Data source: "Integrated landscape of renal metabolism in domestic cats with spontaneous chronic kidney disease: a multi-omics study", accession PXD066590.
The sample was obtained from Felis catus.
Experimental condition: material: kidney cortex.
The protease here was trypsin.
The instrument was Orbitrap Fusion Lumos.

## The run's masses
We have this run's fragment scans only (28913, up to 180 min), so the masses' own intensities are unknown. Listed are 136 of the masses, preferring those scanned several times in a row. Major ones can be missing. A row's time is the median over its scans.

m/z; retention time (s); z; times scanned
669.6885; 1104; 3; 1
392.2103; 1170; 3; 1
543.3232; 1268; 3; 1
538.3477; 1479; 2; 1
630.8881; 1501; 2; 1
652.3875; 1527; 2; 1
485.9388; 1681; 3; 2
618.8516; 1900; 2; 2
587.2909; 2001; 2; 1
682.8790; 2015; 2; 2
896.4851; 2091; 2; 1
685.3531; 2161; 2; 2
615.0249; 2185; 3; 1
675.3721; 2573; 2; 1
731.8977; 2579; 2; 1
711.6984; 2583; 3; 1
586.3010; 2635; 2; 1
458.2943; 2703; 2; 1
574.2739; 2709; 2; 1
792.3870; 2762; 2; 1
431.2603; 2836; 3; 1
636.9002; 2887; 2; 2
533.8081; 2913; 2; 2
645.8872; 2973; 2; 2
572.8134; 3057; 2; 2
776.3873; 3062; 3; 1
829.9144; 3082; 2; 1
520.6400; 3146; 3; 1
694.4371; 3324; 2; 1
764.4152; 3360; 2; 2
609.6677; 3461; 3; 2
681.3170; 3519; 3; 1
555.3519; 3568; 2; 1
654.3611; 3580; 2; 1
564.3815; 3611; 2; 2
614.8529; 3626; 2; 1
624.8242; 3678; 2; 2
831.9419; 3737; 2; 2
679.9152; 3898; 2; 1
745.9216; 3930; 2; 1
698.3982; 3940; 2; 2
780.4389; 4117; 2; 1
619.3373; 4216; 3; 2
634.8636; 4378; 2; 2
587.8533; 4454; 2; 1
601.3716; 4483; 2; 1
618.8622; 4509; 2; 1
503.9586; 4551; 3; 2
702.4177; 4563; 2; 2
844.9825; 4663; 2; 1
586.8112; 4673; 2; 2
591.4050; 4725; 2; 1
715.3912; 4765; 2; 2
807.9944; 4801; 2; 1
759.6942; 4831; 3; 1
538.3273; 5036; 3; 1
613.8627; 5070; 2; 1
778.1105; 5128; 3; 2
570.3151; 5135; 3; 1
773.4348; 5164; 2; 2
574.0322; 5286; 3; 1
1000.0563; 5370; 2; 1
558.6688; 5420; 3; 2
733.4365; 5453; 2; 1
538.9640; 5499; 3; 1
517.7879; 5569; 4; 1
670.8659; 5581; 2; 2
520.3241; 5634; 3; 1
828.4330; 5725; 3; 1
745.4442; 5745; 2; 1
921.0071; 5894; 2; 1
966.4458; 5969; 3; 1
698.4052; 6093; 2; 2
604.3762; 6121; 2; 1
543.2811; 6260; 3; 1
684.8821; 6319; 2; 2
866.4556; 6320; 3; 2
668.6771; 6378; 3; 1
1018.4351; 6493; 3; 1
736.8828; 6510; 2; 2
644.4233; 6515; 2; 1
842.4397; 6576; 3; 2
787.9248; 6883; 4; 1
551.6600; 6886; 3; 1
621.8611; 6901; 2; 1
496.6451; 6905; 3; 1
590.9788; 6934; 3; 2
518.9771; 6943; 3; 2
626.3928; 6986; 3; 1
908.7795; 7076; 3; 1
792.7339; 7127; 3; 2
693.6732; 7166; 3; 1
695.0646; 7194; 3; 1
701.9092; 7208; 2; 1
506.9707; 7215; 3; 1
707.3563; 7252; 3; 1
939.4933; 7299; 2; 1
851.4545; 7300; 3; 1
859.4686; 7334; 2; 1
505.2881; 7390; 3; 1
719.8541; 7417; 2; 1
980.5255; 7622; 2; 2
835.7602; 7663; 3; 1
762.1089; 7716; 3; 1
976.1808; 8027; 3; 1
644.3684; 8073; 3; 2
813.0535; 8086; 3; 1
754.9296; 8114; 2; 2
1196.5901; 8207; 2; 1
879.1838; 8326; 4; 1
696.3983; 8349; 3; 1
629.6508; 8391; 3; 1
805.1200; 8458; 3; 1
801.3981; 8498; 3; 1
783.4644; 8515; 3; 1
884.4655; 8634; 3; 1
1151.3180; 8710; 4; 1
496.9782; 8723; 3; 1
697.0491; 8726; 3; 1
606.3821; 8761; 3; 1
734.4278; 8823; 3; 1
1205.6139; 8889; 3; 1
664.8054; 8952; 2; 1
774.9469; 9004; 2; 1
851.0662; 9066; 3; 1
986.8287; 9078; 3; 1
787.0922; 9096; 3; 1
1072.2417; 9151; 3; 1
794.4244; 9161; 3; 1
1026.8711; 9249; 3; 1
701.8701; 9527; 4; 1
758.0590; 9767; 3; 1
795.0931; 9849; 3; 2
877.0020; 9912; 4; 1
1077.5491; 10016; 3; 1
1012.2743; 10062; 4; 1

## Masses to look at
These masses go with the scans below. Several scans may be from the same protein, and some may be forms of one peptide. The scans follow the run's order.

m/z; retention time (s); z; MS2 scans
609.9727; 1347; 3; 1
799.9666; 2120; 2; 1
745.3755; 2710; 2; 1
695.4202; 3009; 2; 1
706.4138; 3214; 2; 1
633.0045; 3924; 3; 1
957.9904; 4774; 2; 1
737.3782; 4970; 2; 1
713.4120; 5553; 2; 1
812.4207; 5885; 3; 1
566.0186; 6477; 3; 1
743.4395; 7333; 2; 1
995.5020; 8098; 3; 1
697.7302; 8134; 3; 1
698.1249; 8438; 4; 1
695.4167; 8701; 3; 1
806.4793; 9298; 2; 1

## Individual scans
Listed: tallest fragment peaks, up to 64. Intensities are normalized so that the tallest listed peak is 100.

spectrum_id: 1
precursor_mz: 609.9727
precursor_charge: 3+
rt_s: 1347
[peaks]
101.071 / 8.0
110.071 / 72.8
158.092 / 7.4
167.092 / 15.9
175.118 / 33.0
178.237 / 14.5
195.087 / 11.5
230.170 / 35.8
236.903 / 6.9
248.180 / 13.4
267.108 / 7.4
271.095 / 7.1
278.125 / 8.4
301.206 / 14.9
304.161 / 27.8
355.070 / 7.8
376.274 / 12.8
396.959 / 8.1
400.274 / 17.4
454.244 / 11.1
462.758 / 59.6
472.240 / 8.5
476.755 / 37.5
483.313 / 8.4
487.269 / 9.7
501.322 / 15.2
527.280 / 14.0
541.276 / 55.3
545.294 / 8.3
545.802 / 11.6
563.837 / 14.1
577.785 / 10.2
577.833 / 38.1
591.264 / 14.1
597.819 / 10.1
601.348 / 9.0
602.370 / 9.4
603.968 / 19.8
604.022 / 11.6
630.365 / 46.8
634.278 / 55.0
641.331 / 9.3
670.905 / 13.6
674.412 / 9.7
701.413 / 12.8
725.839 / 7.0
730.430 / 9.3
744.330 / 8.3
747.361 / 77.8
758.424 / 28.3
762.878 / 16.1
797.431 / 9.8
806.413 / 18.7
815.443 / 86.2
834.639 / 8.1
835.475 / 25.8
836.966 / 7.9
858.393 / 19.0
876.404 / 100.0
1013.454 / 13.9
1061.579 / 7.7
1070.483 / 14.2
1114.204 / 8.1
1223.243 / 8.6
Fragment assignments:
y1+ +R	175.118
y2+ +E	304.161
y5+ +SNE	634.278
y6+ +L	747.361
y7+ +E	876.404
y8+ +H	1013.454
y9+ +G	1070.483
b1+ +[+229.1629]-A	301.206
b2+ +V	400.274
b3+ +T	501.322
b4+ +E	630.365
b5+ +Q	758.424
b6+ +G	815.443
b7++ +H	476.755
b8++ +E	541.276
b9++ +L	597.819
b10++ +S	641.331
b12++ +NE	762.878
y1-NH3+	158.092
y7-H2O+	858.393
y10-NH3++	591.264
b3-H2O+	483.313
b6-H2O+	797.431
a4+	602.370
a5+	730.430
p-H2O+++	603.968
GH-CO internal	167.092
GH internal	195.087
HE internal	267.108
immonium Q	101.071
immonium H	110.071
cleaved tag	230.170
Plausible peptides:
1. [+229.1629]-AVTEQGHELSNEER: 0.99
From: 14-3-3 domain-containing protein (YWHAB, A0ABI7YDN1)

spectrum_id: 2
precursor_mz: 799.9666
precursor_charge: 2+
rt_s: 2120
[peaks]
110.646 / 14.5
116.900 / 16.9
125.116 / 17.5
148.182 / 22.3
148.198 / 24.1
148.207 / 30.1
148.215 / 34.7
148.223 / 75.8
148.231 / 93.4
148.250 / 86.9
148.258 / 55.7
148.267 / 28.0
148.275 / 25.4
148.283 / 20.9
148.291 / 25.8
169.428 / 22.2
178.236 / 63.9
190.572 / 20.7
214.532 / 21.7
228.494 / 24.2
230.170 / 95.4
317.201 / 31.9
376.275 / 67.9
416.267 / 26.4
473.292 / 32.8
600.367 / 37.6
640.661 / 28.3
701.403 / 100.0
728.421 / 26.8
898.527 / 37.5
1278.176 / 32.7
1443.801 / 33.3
Fragment assignments:
y1+ +K[+229.1629]	376.275
y3+ +SH	600.367
y4+ +Q	728.421
y6+ +VA	898.527
b1+ +[+229.1629]-S	317.201
b2+ +V	416.267
b3+ +G	473.292
b5+ +ID	701.403
cleaved tag	230.170
Plausible peptides:
1. [+229.1629]-SVGIDVAQSHK[+229.1629]: 0.99
From: Dehydrogenase/reductase 7 (DHRS7, A0ABI7ZD10)

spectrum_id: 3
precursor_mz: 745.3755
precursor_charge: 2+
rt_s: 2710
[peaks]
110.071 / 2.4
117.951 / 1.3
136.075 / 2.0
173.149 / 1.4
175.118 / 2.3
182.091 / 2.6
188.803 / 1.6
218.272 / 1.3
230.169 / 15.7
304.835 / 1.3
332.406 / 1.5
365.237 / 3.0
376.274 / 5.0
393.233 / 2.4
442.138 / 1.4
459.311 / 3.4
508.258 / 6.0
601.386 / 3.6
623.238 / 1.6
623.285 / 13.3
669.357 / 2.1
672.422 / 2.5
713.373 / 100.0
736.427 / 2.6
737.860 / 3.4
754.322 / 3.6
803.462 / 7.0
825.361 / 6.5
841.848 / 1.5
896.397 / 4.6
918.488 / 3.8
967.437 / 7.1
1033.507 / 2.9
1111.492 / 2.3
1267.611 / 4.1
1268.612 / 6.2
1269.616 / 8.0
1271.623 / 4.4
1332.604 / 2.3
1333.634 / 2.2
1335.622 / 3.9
Fragment assignments:
y1+ +K[+229.1629]	376.274
y5+	736.427
b1+ +[+229.1629]-Y	393.233
b2+ +D	508.258
b3+ +D	623.285
b4+ +M	754.322
b5+ +A	825.361
b6+ +A	896.397
b7+ +A	967.437
y2-CH4SO+	459.311
y4-CH4SO+	601.386
y5-CH4SO+	672.422
y6-CH4SO+	803.462
y7-CH4SO+	918.488
y8-CH4SO+	1033.507
a1+	365.237
p-CH4SO++	713.373
immonium Y	136.075
cleaved tag	230.169
Plausible peptides:
1. [+229.1629]-YDDMAAAM[+15.9949]K[+229.1629]: 0.99
From: 14-3-3 domain-containing protein (YWHAB, A0ABI7YDN1)

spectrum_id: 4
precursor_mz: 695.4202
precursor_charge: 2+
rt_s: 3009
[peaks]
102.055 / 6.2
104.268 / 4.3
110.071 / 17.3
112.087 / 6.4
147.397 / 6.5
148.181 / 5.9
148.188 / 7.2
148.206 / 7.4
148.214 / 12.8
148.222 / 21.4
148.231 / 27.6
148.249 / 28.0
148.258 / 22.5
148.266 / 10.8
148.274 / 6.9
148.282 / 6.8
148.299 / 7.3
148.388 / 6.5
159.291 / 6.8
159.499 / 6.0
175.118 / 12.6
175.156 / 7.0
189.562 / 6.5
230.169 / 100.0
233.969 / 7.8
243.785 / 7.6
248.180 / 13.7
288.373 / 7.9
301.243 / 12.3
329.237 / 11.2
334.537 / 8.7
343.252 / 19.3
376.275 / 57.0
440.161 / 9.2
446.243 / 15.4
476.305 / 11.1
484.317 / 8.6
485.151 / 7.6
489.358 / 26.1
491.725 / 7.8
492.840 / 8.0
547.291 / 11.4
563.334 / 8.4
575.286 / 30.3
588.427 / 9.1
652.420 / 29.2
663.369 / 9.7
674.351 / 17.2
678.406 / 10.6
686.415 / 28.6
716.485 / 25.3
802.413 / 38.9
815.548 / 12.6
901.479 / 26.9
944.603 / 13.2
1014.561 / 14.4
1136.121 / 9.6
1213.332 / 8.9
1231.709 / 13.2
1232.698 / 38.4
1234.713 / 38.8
Fragment assignments:
y1+ +K[+229.1629]	376.275
y2+ +I	489.358
y3+ +V	588.427
y4+ +Q	716.485
y5+ +V	815.548
y6+ +E	944.603
b2+ +[+229.1629]-SE	446.243
b3+ +E	575.286
b4+ +V	674.351
b5+ +Q	802.413
b6+ +V	901.479
b7+ +I	1014.561
a3+	547.291
p-H2O++	686.415
immonium E	102.055
cleaved tag	230.169
Plausible peptides:
1. [+229.1629]-SEEVQVIK[+229.1629]: 0.99
From: VWFA domain-containing protein (VWA8, A0ABI7Y807)

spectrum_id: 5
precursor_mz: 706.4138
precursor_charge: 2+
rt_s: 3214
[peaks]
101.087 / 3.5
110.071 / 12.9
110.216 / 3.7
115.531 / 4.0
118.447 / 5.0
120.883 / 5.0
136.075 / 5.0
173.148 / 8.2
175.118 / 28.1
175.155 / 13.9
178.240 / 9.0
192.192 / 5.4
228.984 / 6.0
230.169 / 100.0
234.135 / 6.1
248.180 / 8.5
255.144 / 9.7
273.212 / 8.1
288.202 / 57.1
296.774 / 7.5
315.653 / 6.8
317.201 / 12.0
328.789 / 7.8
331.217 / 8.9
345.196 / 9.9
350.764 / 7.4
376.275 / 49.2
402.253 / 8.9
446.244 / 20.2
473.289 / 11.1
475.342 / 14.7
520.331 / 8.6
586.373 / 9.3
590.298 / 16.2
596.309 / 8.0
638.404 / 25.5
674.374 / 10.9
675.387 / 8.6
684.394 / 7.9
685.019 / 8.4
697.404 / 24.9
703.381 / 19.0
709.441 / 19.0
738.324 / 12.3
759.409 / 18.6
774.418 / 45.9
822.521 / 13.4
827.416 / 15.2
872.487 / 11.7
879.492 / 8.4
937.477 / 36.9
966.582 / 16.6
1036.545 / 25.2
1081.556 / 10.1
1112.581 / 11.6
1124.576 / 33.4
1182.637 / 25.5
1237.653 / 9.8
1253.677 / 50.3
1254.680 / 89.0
Fragment assignments:
y1+ +K[+229.1629]	376.275
y2+ +V	475.342
y3+ +Y	638.404
y4+ +A	709.441
y5+ +L	822.521
y7+ +GS	966.582
b1+ +[+229.1629]-S	317.201
b2+ +E	446.244
b4+ +GS	590.298
b5+ +L	703.381
b6+ +A	774.418
b7+ +Y	937.477
b8+ +V	1036.545
a5+	675.387
p-H2O++	697.404
immonium Y	136.075
cleaved tag	230.169
Plausible peptides:
1. [+229.1629]-SEGSLAYVK[+229.1629]: 0.99
From: Exocyst complex component 2 (EXOC2, A0ABI8A8Z5)

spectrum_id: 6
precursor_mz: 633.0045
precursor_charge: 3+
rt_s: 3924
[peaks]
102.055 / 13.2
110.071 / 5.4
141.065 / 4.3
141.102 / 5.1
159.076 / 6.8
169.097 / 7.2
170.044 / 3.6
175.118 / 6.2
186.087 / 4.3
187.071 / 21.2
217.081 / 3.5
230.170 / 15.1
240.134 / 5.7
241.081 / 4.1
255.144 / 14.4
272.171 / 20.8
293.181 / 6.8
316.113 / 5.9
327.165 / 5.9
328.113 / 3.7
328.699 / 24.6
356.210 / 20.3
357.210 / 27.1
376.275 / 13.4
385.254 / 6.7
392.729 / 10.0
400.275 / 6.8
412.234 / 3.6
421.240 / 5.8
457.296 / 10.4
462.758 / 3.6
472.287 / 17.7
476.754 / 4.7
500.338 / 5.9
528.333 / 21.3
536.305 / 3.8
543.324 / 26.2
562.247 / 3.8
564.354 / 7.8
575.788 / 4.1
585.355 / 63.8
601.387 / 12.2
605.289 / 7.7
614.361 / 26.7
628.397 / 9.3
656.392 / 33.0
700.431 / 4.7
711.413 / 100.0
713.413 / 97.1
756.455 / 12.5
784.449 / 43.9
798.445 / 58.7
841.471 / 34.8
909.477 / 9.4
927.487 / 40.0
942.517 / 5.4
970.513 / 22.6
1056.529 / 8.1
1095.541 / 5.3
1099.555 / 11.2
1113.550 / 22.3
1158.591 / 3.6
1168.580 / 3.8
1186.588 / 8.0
Fragment assignments:
y1+ +R	175.118
y2+ +P	272.171
y3+ +L	385.254
y4+ +S	472.287
y5+ +A	543.324
y6+ +A	614.361
y7+ +P	711.413
y7++	356.210
y8+ +S	798.445
y9+ +E	927.487
y10+ +E	1056.529
y11+ +G	1113.550
b2+ +[+229.1629]-GL	400.275
b3+ +G	457.296
b4+ +A	528.333
b5+ +G	585.355
b6+ +A	656.392
b7+ +G	713.413
b8+ +A	784.449
b9+ +G	841.471
b10+ +E	970.513
b11+ +E	1099.555
b12+ +S	1186.588
y2-NH3+	255.144
y9-H2O+	909.477
y11-H2O+	1095.541
b12-H2O+	1168.580
a4+	500.338
a6+	628.397
a8+	756.455
a10+	942.517
a12+	1158.591
AS-H2O internal	141.065
PA-CO internal	141.102
AS internal	159.076
PA internal	169.097
GAG internal	186.087
GE internal	187.071
ES internal	217.081
PAA internal	240.134
GEE internal	316.113
SPAA internal	327.165
immonium E	102.055
cleaved tag	230.170
Plausible peptides:
1. [+229.1629]-GLGAGAGAGEESPAASLPR: 0.99
From: Cytochrome b5 heme-binding domain-containing protein (PGRMC2, A0ABI7XCH6)

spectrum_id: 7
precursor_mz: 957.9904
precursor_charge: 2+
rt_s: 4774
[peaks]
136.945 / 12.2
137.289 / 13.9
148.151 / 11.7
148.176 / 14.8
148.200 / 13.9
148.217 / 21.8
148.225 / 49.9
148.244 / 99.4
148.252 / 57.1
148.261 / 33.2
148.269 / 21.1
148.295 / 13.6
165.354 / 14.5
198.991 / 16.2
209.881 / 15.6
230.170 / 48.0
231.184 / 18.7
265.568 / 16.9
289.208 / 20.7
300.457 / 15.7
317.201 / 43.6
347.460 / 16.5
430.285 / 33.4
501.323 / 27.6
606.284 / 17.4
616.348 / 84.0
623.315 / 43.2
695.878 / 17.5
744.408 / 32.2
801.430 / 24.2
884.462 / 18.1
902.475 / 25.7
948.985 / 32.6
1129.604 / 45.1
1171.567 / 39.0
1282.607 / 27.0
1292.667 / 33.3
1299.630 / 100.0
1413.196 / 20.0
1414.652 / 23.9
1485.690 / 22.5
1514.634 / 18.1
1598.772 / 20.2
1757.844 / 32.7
Fragment assignments:
y5+	623.315
y10+	1171.567
y11+ +Q	1299.630
y12+ +D	1414.652
y13+ +A	1485.690
y14+ +L	1598.772
b1+ +[+229.1629]-S	317.201
b2+ +L	430.285
b3+ +A	501.323
b4+ +D	616.348
b5+ +Q	744.408
b6+ +G	801.430
b7+ +T	902.475
b9+ +IN	1129.604
b10+ +Y	1292.667
y5-NH3+	606.284
y11-NH3+	1282.607
b7-H2O+	884.462
a1+	289.208
p-H2O++	948.985
cleaved tag	230.170
Plausible peptides:
1. [+229.1629]-SLADQGTINYPYSTR: 0.99
From: VWFA domain-containing protein (VWA8, A0ABI7Y807)

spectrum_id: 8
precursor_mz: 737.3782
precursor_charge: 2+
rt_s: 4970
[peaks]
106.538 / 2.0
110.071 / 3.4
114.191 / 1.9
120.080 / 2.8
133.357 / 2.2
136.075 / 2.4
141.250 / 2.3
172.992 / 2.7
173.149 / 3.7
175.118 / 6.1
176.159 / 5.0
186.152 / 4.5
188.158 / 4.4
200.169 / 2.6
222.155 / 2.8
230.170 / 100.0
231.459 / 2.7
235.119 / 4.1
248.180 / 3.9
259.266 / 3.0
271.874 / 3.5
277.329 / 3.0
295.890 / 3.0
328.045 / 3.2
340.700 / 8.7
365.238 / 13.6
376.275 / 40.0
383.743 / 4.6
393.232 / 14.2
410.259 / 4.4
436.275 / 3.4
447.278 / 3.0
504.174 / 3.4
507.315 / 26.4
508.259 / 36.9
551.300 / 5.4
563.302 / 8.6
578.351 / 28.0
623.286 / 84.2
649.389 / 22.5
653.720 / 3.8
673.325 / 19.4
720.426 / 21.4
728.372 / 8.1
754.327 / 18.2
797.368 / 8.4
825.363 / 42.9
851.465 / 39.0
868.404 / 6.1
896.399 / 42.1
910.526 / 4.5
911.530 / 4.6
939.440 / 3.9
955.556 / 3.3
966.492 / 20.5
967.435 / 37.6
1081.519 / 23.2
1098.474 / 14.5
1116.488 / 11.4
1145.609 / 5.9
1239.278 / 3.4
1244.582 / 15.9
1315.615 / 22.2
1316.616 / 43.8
Against scan 3, this peptide measures about 15.99 Da lighter. The peaks in common include scan 3's b1+, b2+, b3+, b4+, b5+, b6+, b7+ and y1+. Moved by the same mass: that scan's y5+ to 720.426.
Fragment assignments:
y1+ +K[+229.1629]	376.275
y2+ +M	507.315
y3+ +A	578.351
y4+ +A	649.389
y5+ +A	720.426
y6+ +M	851.465
y7+ +D	966.492
y8+ +D	1081.519
b1+ +[+229.1629]-Y	393.232
b2+ +D	508.259
b3+ +D	623.286
b4+ +M	754.327
b5+ +A	825.363
b6+ +A	896.399
b7+ +A	967.435
b8+ +M	1098.474
a1+	365.238
a5+	797.368
a6+	868.404
a7+	939.440
p-H2O++	728.372
immonium Y	136.075
cleaved tag	230.170
Plausible peptides:
1. [+229.1629]-YDDMAAAMK[+229.1629]: 0.99
From: 14-3-3 domain-containing protein (YWHAB, A0ABI7YDN1)

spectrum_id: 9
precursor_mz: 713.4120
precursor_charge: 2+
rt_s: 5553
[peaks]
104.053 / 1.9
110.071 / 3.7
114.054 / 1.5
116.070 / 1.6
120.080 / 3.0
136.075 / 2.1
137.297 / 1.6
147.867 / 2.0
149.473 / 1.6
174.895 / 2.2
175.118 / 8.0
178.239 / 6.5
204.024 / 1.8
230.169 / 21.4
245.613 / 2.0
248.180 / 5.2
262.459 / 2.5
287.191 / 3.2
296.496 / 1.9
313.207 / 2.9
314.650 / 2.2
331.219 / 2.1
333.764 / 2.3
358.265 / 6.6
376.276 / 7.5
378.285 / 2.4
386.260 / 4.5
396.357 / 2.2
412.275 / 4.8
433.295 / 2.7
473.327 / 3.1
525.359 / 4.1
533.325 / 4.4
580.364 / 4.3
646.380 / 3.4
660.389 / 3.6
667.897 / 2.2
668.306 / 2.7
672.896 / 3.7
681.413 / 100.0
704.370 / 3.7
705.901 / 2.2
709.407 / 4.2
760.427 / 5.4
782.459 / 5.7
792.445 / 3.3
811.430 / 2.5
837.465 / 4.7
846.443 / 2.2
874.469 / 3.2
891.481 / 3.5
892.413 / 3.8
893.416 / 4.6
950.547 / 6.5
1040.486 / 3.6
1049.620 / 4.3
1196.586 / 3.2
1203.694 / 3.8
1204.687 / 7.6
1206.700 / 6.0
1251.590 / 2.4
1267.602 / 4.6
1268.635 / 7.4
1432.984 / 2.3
Fragment assignments:
y1+ +K[+229.1629]	376.276
y2+ +G	433.295
y3+ +F	580.364
y4+ +E	709.407
y5+ +Q	837.465
y6+ +L	950.547
y7+ +V	1049.620
y1-H2O+	358.265
b2-CH4SO+	412.275
b3-CH4SO+	525.359
b5-CH4SO+	782.459
p-CH4SO++	681.413
immonium M	104.053
immonium F	120.080
cleaved tag	230.169
Plausible peptides:
1. [+229.1629]-M[+15.9949]VLQEFGK[+229.1629]: 0.90
From: Dehydrogenase/reductase 7 (DHRS7, A0ABI7ZD10)

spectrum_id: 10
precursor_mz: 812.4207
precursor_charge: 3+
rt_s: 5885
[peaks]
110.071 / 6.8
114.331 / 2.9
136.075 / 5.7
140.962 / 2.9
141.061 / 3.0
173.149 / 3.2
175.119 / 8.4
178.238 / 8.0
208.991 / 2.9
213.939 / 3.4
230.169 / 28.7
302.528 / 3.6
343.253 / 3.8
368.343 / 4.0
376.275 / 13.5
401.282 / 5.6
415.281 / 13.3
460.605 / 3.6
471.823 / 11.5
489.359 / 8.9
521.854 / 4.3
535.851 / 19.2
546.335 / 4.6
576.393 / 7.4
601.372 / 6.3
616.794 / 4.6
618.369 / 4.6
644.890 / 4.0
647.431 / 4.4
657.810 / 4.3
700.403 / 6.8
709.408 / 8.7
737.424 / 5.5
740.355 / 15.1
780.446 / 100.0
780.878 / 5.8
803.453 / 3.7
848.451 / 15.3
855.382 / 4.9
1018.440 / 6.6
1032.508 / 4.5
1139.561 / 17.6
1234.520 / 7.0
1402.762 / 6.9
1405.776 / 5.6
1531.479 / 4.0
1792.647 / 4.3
Fragment assignments:
y1+ +R	175.119
y6+	740.355
y7+ +D	855.382
y8+ +Y	1018.440
y10+ +SE	1234.520
b1+ +[+229.1629]-L	343.253
b3++ +K[+229.1629]E	415.281
b4++ +I	471.823
b5++ +Q	535.851
b6++ +M	601.372
b7++ +S	644.890
b8++ +E	709.408
b10++ +YD	848.451
b8-H2O++	700.403
immonium Y	136.075
cleaved tag	230.169
Plausible peptides:
1. [+229.1629]-LK[+229.1629]EIQMSEYDATTYER: 0.99
From: VWFA domain-containing protein (VWA8, A0ABI7Y807)

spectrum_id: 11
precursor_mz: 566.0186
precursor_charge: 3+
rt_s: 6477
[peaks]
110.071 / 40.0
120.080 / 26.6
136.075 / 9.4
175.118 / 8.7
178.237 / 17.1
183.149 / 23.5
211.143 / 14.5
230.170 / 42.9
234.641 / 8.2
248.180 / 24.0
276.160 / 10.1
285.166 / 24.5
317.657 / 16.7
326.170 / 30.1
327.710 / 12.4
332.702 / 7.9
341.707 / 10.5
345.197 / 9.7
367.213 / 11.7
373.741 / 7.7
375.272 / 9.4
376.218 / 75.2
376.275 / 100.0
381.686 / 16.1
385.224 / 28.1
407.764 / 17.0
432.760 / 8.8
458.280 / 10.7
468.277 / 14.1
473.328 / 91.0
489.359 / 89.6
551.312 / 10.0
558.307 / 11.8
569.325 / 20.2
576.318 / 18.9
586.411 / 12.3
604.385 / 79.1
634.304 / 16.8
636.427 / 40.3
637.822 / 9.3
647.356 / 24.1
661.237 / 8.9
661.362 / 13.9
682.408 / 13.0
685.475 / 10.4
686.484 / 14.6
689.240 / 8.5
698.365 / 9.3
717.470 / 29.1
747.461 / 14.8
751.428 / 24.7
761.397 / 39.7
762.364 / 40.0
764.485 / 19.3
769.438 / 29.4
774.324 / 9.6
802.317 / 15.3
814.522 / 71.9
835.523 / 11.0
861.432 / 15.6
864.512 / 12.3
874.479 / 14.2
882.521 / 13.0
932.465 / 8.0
Fragment assignments:
y1+ +K[+229.1629]	376.275
y2+ +L	489.359
y3+ +D	604.385
y4+ +I	717.470
y5+ +P	814.522
y5++	407.764
b2+ +[+229.1629]-TH	468.277
b2++	234.641
b3+ +T	569.325
b3++	285.166
b4+ +I	682.408
b4++	341.707
b5+ +S	769.438
b5++	385.224
b6+ +L	882.521
b3-H2O+	551.312
b3-H2O++	276.160
b4-H2O++	332.702
b5-H2O+	751.428
b5-H2O++	376.218
b6-H2O+	864.512
b6-H2O++	432.760
LP-CO internal	183.149
LP internal	211.143
PID internal	326.170
immonium H	110.071
cleaved tag	230.170
Plausible peptides:
1. [+229.1629]-THTISLPIDLK[+229.1629]: 0.99
From: VWFA domain-containing protein (VWA8, A0ABI7Y807)

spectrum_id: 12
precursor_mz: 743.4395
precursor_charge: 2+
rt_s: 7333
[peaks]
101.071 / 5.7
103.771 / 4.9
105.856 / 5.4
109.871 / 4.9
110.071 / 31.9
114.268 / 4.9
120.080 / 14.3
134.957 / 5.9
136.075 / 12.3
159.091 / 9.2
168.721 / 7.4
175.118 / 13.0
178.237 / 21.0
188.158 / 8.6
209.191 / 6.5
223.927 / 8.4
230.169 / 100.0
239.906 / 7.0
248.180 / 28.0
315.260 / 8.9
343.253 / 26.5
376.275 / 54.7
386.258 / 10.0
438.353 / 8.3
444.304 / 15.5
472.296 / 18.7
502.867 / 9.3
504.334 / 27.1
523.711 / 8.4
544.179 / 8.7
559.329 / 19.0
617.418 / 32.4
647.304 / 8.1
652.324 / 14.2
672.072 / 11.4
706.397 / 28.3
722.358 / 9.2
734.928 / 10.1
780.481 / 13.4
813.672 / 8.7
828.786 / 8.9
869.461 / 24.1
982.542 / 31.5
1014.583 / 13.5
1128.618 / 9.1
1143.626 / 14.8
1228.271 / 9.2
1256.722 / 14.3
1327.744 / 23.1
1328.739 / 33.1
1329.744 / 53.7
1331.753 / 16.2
Fragment assignments:
y1+ +K[+229.1629]	376.275
y2+ +Q	504.334
y3+ +L	617.418
y4+ +Y	780.481
y6+ +SF	1014.583
y7+ +E	1143.626
b1+ +[+229.1629]-L	343.253
b2+ +E	472.296
b3+ +S	559.329
b4+ +F	706.397
b5+ +Y	869.461
b6+ +L	982.542
a1+	315.260
a2+	444.304
p-NH3++	734.928
immonium Q	101.071
immonium F	120.080
immonium Y	136.075
cleaved tag	230.169
Plausible peptides:
1. [+229.1629]-LESFYLQK[+229.1629]: 0.99
From: Beta-hexosaminidase subunit beta (HEXB, P49614)

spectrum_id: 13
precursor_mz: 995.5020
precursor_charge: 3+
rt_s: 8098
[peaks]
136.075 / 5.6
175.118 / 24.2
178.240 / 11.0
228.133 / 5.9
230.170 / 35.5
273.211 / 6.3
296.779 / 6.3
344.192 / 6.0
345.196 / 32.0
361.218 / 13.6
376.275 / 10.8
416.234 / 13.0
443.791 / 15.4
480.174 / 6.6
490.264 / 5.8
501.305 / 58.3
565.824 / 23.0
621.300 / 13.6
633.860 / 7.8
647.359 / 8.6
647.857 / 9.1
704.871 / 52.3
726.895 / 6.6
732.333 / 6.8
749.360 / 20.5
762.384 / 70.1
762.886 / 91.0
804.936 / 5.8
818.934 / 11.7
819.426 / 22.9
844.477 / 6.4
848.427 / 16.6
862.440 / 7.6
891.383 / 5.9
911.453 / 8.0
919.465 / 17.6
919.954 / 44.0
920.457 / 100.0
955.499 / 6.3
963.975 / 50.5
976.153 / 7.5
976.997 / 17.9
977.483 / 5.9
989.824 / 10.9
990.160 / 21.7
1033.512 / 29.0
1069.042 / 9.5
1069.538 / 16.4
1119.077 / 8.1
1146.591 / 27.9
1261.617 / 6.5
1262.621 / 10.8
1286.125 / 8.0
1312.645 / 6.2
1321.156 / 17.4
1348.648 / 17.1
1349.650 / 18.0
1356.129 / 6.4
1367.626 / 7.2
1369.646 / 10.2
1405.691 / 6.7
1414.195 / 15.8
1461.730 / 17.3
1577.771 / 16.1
Fragment assignments:
y1+ +R	175.118
y3+ +SV	361.218
y4+ +E	490.264
y5+ +M	621.300
y6+ +Q	749.360
y7+ +V	848.427
y8+ +A	919.465
y9+ +N	1033.512
y10+ +L	1146.591
y11+ +D	1261.617
y12+ +S	1348.648
y13+ +L	1461.730
b1+ +[+229.1629]-D	345.196
b2+ +A	416.234
b4++ +LK[+229.1629]	443.791
b5++ +D	501.305
b6++ +E	565.824
b7++ +Y	647.359
b8++ +D	704.871
b9++ +D	762.384
b10++ +L	818.934
b11++ +S	862.440
b12++ +D	919.954
b15++ +LNA	1069.042
b19++	1312.645
b21++ +SV	1405.691
y3-NH3+	344.192
y6-NH3+	732.333
p-NH3+++	989.824
LN internal	228.133
immonium Y	136.075
cleaved tag	230.170
b7++ M+1	647.857
b9++ M+1	762.886
p-NH3+++ M+1	990.160
b15++ M+1	1069.538
y12+ M+1	1349.650
Plausible peptides:
1. [+229.1629]-DALK[+229.1629]DEYDDLSDLNAVQMESVR: 0.99
From: Cytochrome b5 heme-binding domain-containing protein (PGRMC2, A0ABI7XCH6)

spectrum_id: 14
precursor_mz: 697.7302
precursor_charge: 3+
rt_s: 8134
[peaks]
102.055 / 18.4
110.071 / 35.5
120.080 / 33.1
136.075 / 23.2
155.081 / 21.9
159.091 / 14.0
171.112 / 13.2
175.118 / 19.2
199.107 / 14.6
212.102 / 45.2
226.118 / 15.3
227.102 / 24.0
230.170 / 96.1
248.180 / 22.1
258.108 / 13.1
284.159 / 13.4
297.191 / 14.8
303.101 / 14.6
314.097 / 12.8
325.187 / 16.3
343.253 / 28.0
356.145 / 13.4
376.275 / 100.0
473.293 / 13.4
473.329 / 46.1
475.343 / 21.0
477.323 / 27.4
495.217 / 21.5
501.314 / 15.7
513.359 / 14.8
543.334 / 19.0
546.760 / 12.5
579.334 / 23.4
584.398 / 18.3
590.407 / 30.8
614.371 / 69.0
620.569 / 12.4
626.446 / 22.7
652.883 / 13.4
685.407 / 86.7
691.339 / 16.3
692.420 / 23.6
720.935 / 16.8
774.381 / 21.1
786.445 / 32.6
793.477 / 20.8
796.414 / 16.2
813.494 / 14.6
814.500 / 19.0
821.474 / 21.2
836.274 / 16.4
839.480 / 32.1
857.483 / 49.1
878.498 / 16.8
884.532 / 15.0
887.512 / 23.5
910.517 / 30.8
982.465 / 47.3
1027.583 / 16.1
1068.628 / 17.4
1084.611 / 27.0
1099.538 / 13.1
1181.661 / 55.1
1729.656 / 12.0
Fragment assignments:
y1+ +R	175.118
y7+	786.445
y8+ +A	857.483
y10+ +GL	1027.583
y11+ +G	1084.611
y12+ +P	1181.661
b1+ +[+229.1629]-L	343.253
b3+ +EA	543.334
b4+ +A	614.371
b5+ +A	685.407
b7+ +PG	839.480
b8+ +A	910.517
b7-H2O+	821.474
PGG internal	212.102
APG internal	226.118
PGGL internal	325.187
immonium E	102.055
cleaved tag	230.170
Plausible peptides:
1. [+229.1629]-LEAAAPGAPGGLAGQLEALR: 0.99
From: Exocyst complex component 3 like 2 (EXOC3L2, A0ABI7XY31)

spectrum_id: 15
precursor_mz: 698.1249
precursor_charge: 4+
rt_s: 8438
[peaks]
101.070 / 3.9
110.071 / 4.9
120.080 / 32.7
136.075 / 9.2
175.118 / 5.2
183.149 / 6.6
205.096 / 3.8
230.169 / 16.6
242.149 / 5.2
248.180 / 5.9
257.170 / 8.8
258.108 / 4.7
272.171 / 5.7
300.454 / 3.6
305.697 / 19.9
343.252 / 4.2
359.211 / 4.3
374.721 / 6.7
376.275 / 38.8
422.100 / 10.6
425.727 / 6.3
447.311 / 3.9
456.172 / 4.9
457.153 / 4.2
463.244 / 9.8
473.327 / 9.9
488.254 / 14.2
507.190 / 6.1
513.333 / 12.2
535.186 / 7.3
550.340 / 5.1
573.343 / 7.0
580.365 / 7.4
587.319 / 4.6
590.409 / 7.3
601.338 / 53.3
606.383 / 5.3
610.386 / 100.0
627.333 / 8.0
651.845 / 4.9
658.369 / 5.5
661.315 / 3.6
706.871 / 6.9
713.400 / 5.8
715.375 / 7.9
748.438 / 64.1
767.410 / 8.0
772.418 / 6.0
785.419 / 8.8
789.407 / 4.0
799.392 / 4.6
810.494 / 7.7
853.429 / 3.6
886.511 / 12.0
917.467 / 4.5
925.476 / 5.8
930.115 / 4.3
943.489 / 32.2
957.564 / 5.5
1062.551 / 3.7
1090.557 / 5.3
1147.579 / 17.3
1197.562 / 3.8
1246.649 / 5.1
Fragment assignments:
y1+ +K[+229.1629]	376.275
y2+ +H	513.333
y2++	257.170
y3+ +P	610.386
y3++	305.697
y5+ +SI	810.494
y6+ +F	957.564
y8++ +TD	587.319
y9++ +E	651.845
y11++ +IQ	772.418
b1+ +[+229.1629]-E	359.211
b2+ +E	488.254
b3+ +L	601.338
b5+ +PS	785.419
b7+ +TG	943.489
b8+ +F	1090.557
b9+ +G	1147.579
b10+ +V	1246.649
y10-H2O++	706.871
b5-H2O+	767.410
b7-H2O+	925.476
a3+	573.343
GF internal	205.096
IQ internal	242.149
QE internal	258.108
immonium Q	101.070
immonium H	110.071
immonium F	120.080
cleaved tag	230.169
Plausible peptides:
1. [+229.1629]-EELPSTGFGVIQETDFSIPHK[+229.1629]: 0.99
From: VWFA domain-containing protein (VWA8, A0ABI7Y807)

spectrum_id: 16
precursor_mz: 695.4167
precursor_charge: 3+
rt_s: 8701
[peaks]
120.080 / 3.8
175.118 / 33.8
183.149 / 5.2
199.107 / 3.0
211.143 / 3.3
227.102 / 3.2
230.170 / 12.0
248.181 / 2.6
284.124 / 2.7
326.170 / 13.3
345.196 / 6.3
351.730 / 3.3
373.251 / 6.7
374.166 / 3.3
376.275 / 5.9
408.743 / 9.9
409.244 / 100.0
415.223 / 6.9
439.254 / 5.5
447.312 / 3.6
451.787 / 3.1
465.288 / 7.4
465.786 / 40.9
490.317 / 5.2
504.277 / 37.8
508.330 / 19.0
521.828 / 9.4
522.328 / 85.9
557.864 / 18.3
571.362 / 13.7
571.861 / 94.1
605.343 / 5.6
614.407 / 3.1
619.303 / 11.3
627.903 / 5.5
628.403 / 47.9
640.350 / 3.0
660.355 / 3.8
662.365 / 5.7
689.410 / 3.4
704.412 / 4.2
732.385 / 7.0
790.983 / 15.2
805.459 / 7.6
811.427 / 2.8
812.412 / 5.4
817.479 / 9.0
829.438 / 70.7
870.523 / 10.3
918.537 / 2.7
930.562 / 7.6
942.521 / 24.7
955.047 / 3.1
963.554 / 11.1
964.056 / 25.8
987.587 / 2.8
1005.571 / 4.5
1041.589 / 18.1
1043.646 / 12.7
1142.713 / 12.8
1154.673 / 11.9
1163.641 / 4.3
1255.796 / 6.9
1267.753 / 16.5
Fragment assignments:
y1+ +R	175.118
y4+ +LTD	504.277
y5+ +D	619.303
y6+ +L	732.385
y7+ +P	829.438
y7++	415.223
y8+ +L	942.521
y9+ +V	1041.589
y10+ +L	1154.673
y11+ +I	1267.753
y13++ +K[+229.1629]D	870.523
b1+ +[+229.1629]-D	345.196
b2++ +K[+229.1629]	351.730
b3+ +D	817.479
b3++	409.244
b4+ +I	930.562
b4++	465.786
b5+ +L	1043.646
b5++	522.328
b6+ +V	1142.713
b6++	571.861
b7+ +L	1255.796
b7++	628.403
b10++ +PLD	790.983
y3-NH3+	374.166
y7-H2O+	811.427
y7-NH3+	812.412
p-H2O+++	689.410
LP-CO internal	183.149
LP internal	211.143
PLD internal	326.170
LPLD internal	439.254
cleaved tag	230.170
Plausible peptides:
1. [+229.1629]-DK[+229.1629]DILVLPLDLTDR: 0.99
From: Dehydrogenase/reductase 7 (DHRS7, A0ABI7ZD10)

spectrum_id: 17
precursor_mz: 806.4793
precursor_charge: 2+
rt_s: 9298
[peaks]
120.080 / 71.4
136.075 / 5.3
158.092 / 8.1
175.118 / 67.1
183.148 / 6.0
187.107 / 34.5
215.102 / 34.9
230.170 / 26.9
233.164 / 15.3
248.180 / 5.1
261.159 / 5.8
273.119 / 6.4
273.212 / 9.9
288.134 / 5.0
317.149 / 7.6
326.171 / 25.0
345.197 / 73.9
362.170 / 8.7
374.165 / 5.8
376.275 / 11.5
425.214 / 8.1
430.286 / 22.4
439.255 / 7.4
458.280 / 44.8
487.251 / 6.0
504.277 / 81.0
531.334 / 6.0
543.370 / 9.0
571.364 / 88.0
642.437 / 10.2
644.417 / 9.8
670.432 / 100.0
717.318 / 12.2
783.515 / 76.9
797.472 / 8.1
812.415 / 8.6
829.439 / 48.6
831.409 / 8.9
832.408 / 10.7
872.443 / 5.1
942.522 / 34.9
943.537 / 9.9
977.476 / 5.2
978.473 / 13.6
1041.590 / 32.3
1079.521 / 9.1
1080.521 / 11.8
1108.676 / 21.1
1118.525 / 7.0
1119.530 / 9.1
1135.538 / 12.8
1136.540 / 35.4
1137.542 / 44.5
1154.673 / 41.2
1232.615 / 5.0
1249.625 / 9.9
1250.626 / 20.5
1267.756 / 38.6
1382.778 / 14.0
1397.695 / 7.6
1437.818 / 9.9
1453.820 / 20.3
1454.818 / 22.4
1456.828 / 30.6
Against scan 16, this peptide measures about 472.28 Da lighter. Shared peaks include that scan's b1+, y1+, y4+, y7+, y8+, y9+, y10+ and y11+. Moved by the same mass: scan 16's b4+ to 458.280 (b2+ here), b5+ to 571.364 (b3+ here), b6+ to 670.432 (b4+ here), b7+ to 783.515 (b5+ here).
Fragment assignments:
y1+ +R	175.118
y4+ +LTD	504.277
y7+ +PLD	829.439
y8+ +L	942.522
y9+ +V	1041.590
y10+ +L	1154.673
y11+ +I	1267.756
b1+ +[+229.1629]-D	345.197
b2+ +I	458.280
b3+ +L	571.364
b4+ +V	670.432
b5+ +L	783.515
b8+ +PLD	1108.676
y1-NH3+	158.092
y2-NH3+	273.119
y3-NH3+	374.165
y4-NH3+	487.251
y7-NH3+	812.415
a2+	430.286
a3+	543.370
a4+	642.437
p-H2O++	797.472
PLD internal	326.171
LPLD internal	439.255
cleaved tag	230.170
Plausible peptides:
1. [+229.1629]-DILVLPLDLTDR: 0.99
From: Dehydrogenase/reductase 7 (DHRS7, A0ABI7ZD10)

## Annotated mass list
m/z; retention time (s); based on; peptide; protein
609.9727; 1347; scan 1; [+229.1629]-AVTEQGHELSNEER; YWHAB
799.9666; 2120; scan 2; [+229.1629]-SVGIDVAQSHK[+229.1629]; DHRS7
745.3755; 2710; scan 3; [+229.1629]-YDDMAAAM[+15.9949]K[+229.1629]; YWHAB
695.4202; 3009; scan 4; [+229.1629]-SEEVQVIK[+229.1629]; VWA8
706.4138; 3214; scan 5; [+229.1629]-SEGSLAYVK[+229.1629]; EXOC2
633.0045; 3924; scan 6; [+229.1629]-GLGAGAGAGEESPAASLPR; PGRMC2
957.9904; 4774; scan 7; [+229.1629]-SLADQGTINYPYSTR; VWA8
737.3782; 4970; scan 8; [+229.1629]-YDDMAAAMK[+229.1629]; YWHAB
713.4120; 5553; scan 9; [+229.1629]-M[+15.9949]VLQEFGK[+229.1629]; DHRS7
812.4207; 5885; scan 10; [+229.1629]-LK[+229.1629]EIQMSEYDATTYER; VWA8
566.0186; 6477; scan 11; [+229.1629]-THTISLPIDLK[+229.1629]; VWA8
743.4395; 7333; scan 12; [+229.1629]-LESFYLQK[+229.1629]; HEXB
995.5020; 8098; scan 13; [+229.1629]-DALK[+229.1629]DEYDDLSDLNAVQMESVR; PGRMC2
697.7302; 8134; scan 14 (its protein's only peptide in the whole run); [+229.1629]-LEAAAPGAPGGLAGQLEALR; EXOC3L2 (rests on one peptide)
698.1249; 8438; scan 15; [+229.1629]-EELPSTGFGVIQETDFSIPHK[+229.1629]; VWA8
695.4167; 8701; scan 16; [+229.1629]-DK[+229.1629]DILVLPLDLTDR; DHRS7
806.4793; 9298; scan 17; [+229.1629]-DILVLPLDLTDR; DHRS7

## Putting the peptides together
- Scans 1, 3 and 8: 2 peptides of 14-3-3 domain-containing protein (YWHAB, A0ABI7YDN1). These scans cover residues 51-73 of its 276 residues.
- Scans 2, 9, 16 and 17: 4 peptides of Dehydrogenase/reductase 7 (DHRS7, A0ABI7ZD10). These scans cover residues 102-115, 124-131 and 253-263 of its 339 residues.
- Scans 4, 7, 10, 11 and 15: 5 peptides of VWFA domain-containing protein (VWA8, A0ABI7Y807). These scans cover residues 614-621, 964-978, 1260-1270, 1314-1334 and 1628-1643 of its 1906 residues.
- Scans 6 and 13: 2 peptides of Cytochrome b5 heme-binding domain-containing protein (PGRMC2, A0ABI7XCH6). These scans cover residues 111-129 and 195-216 of its 255 residues.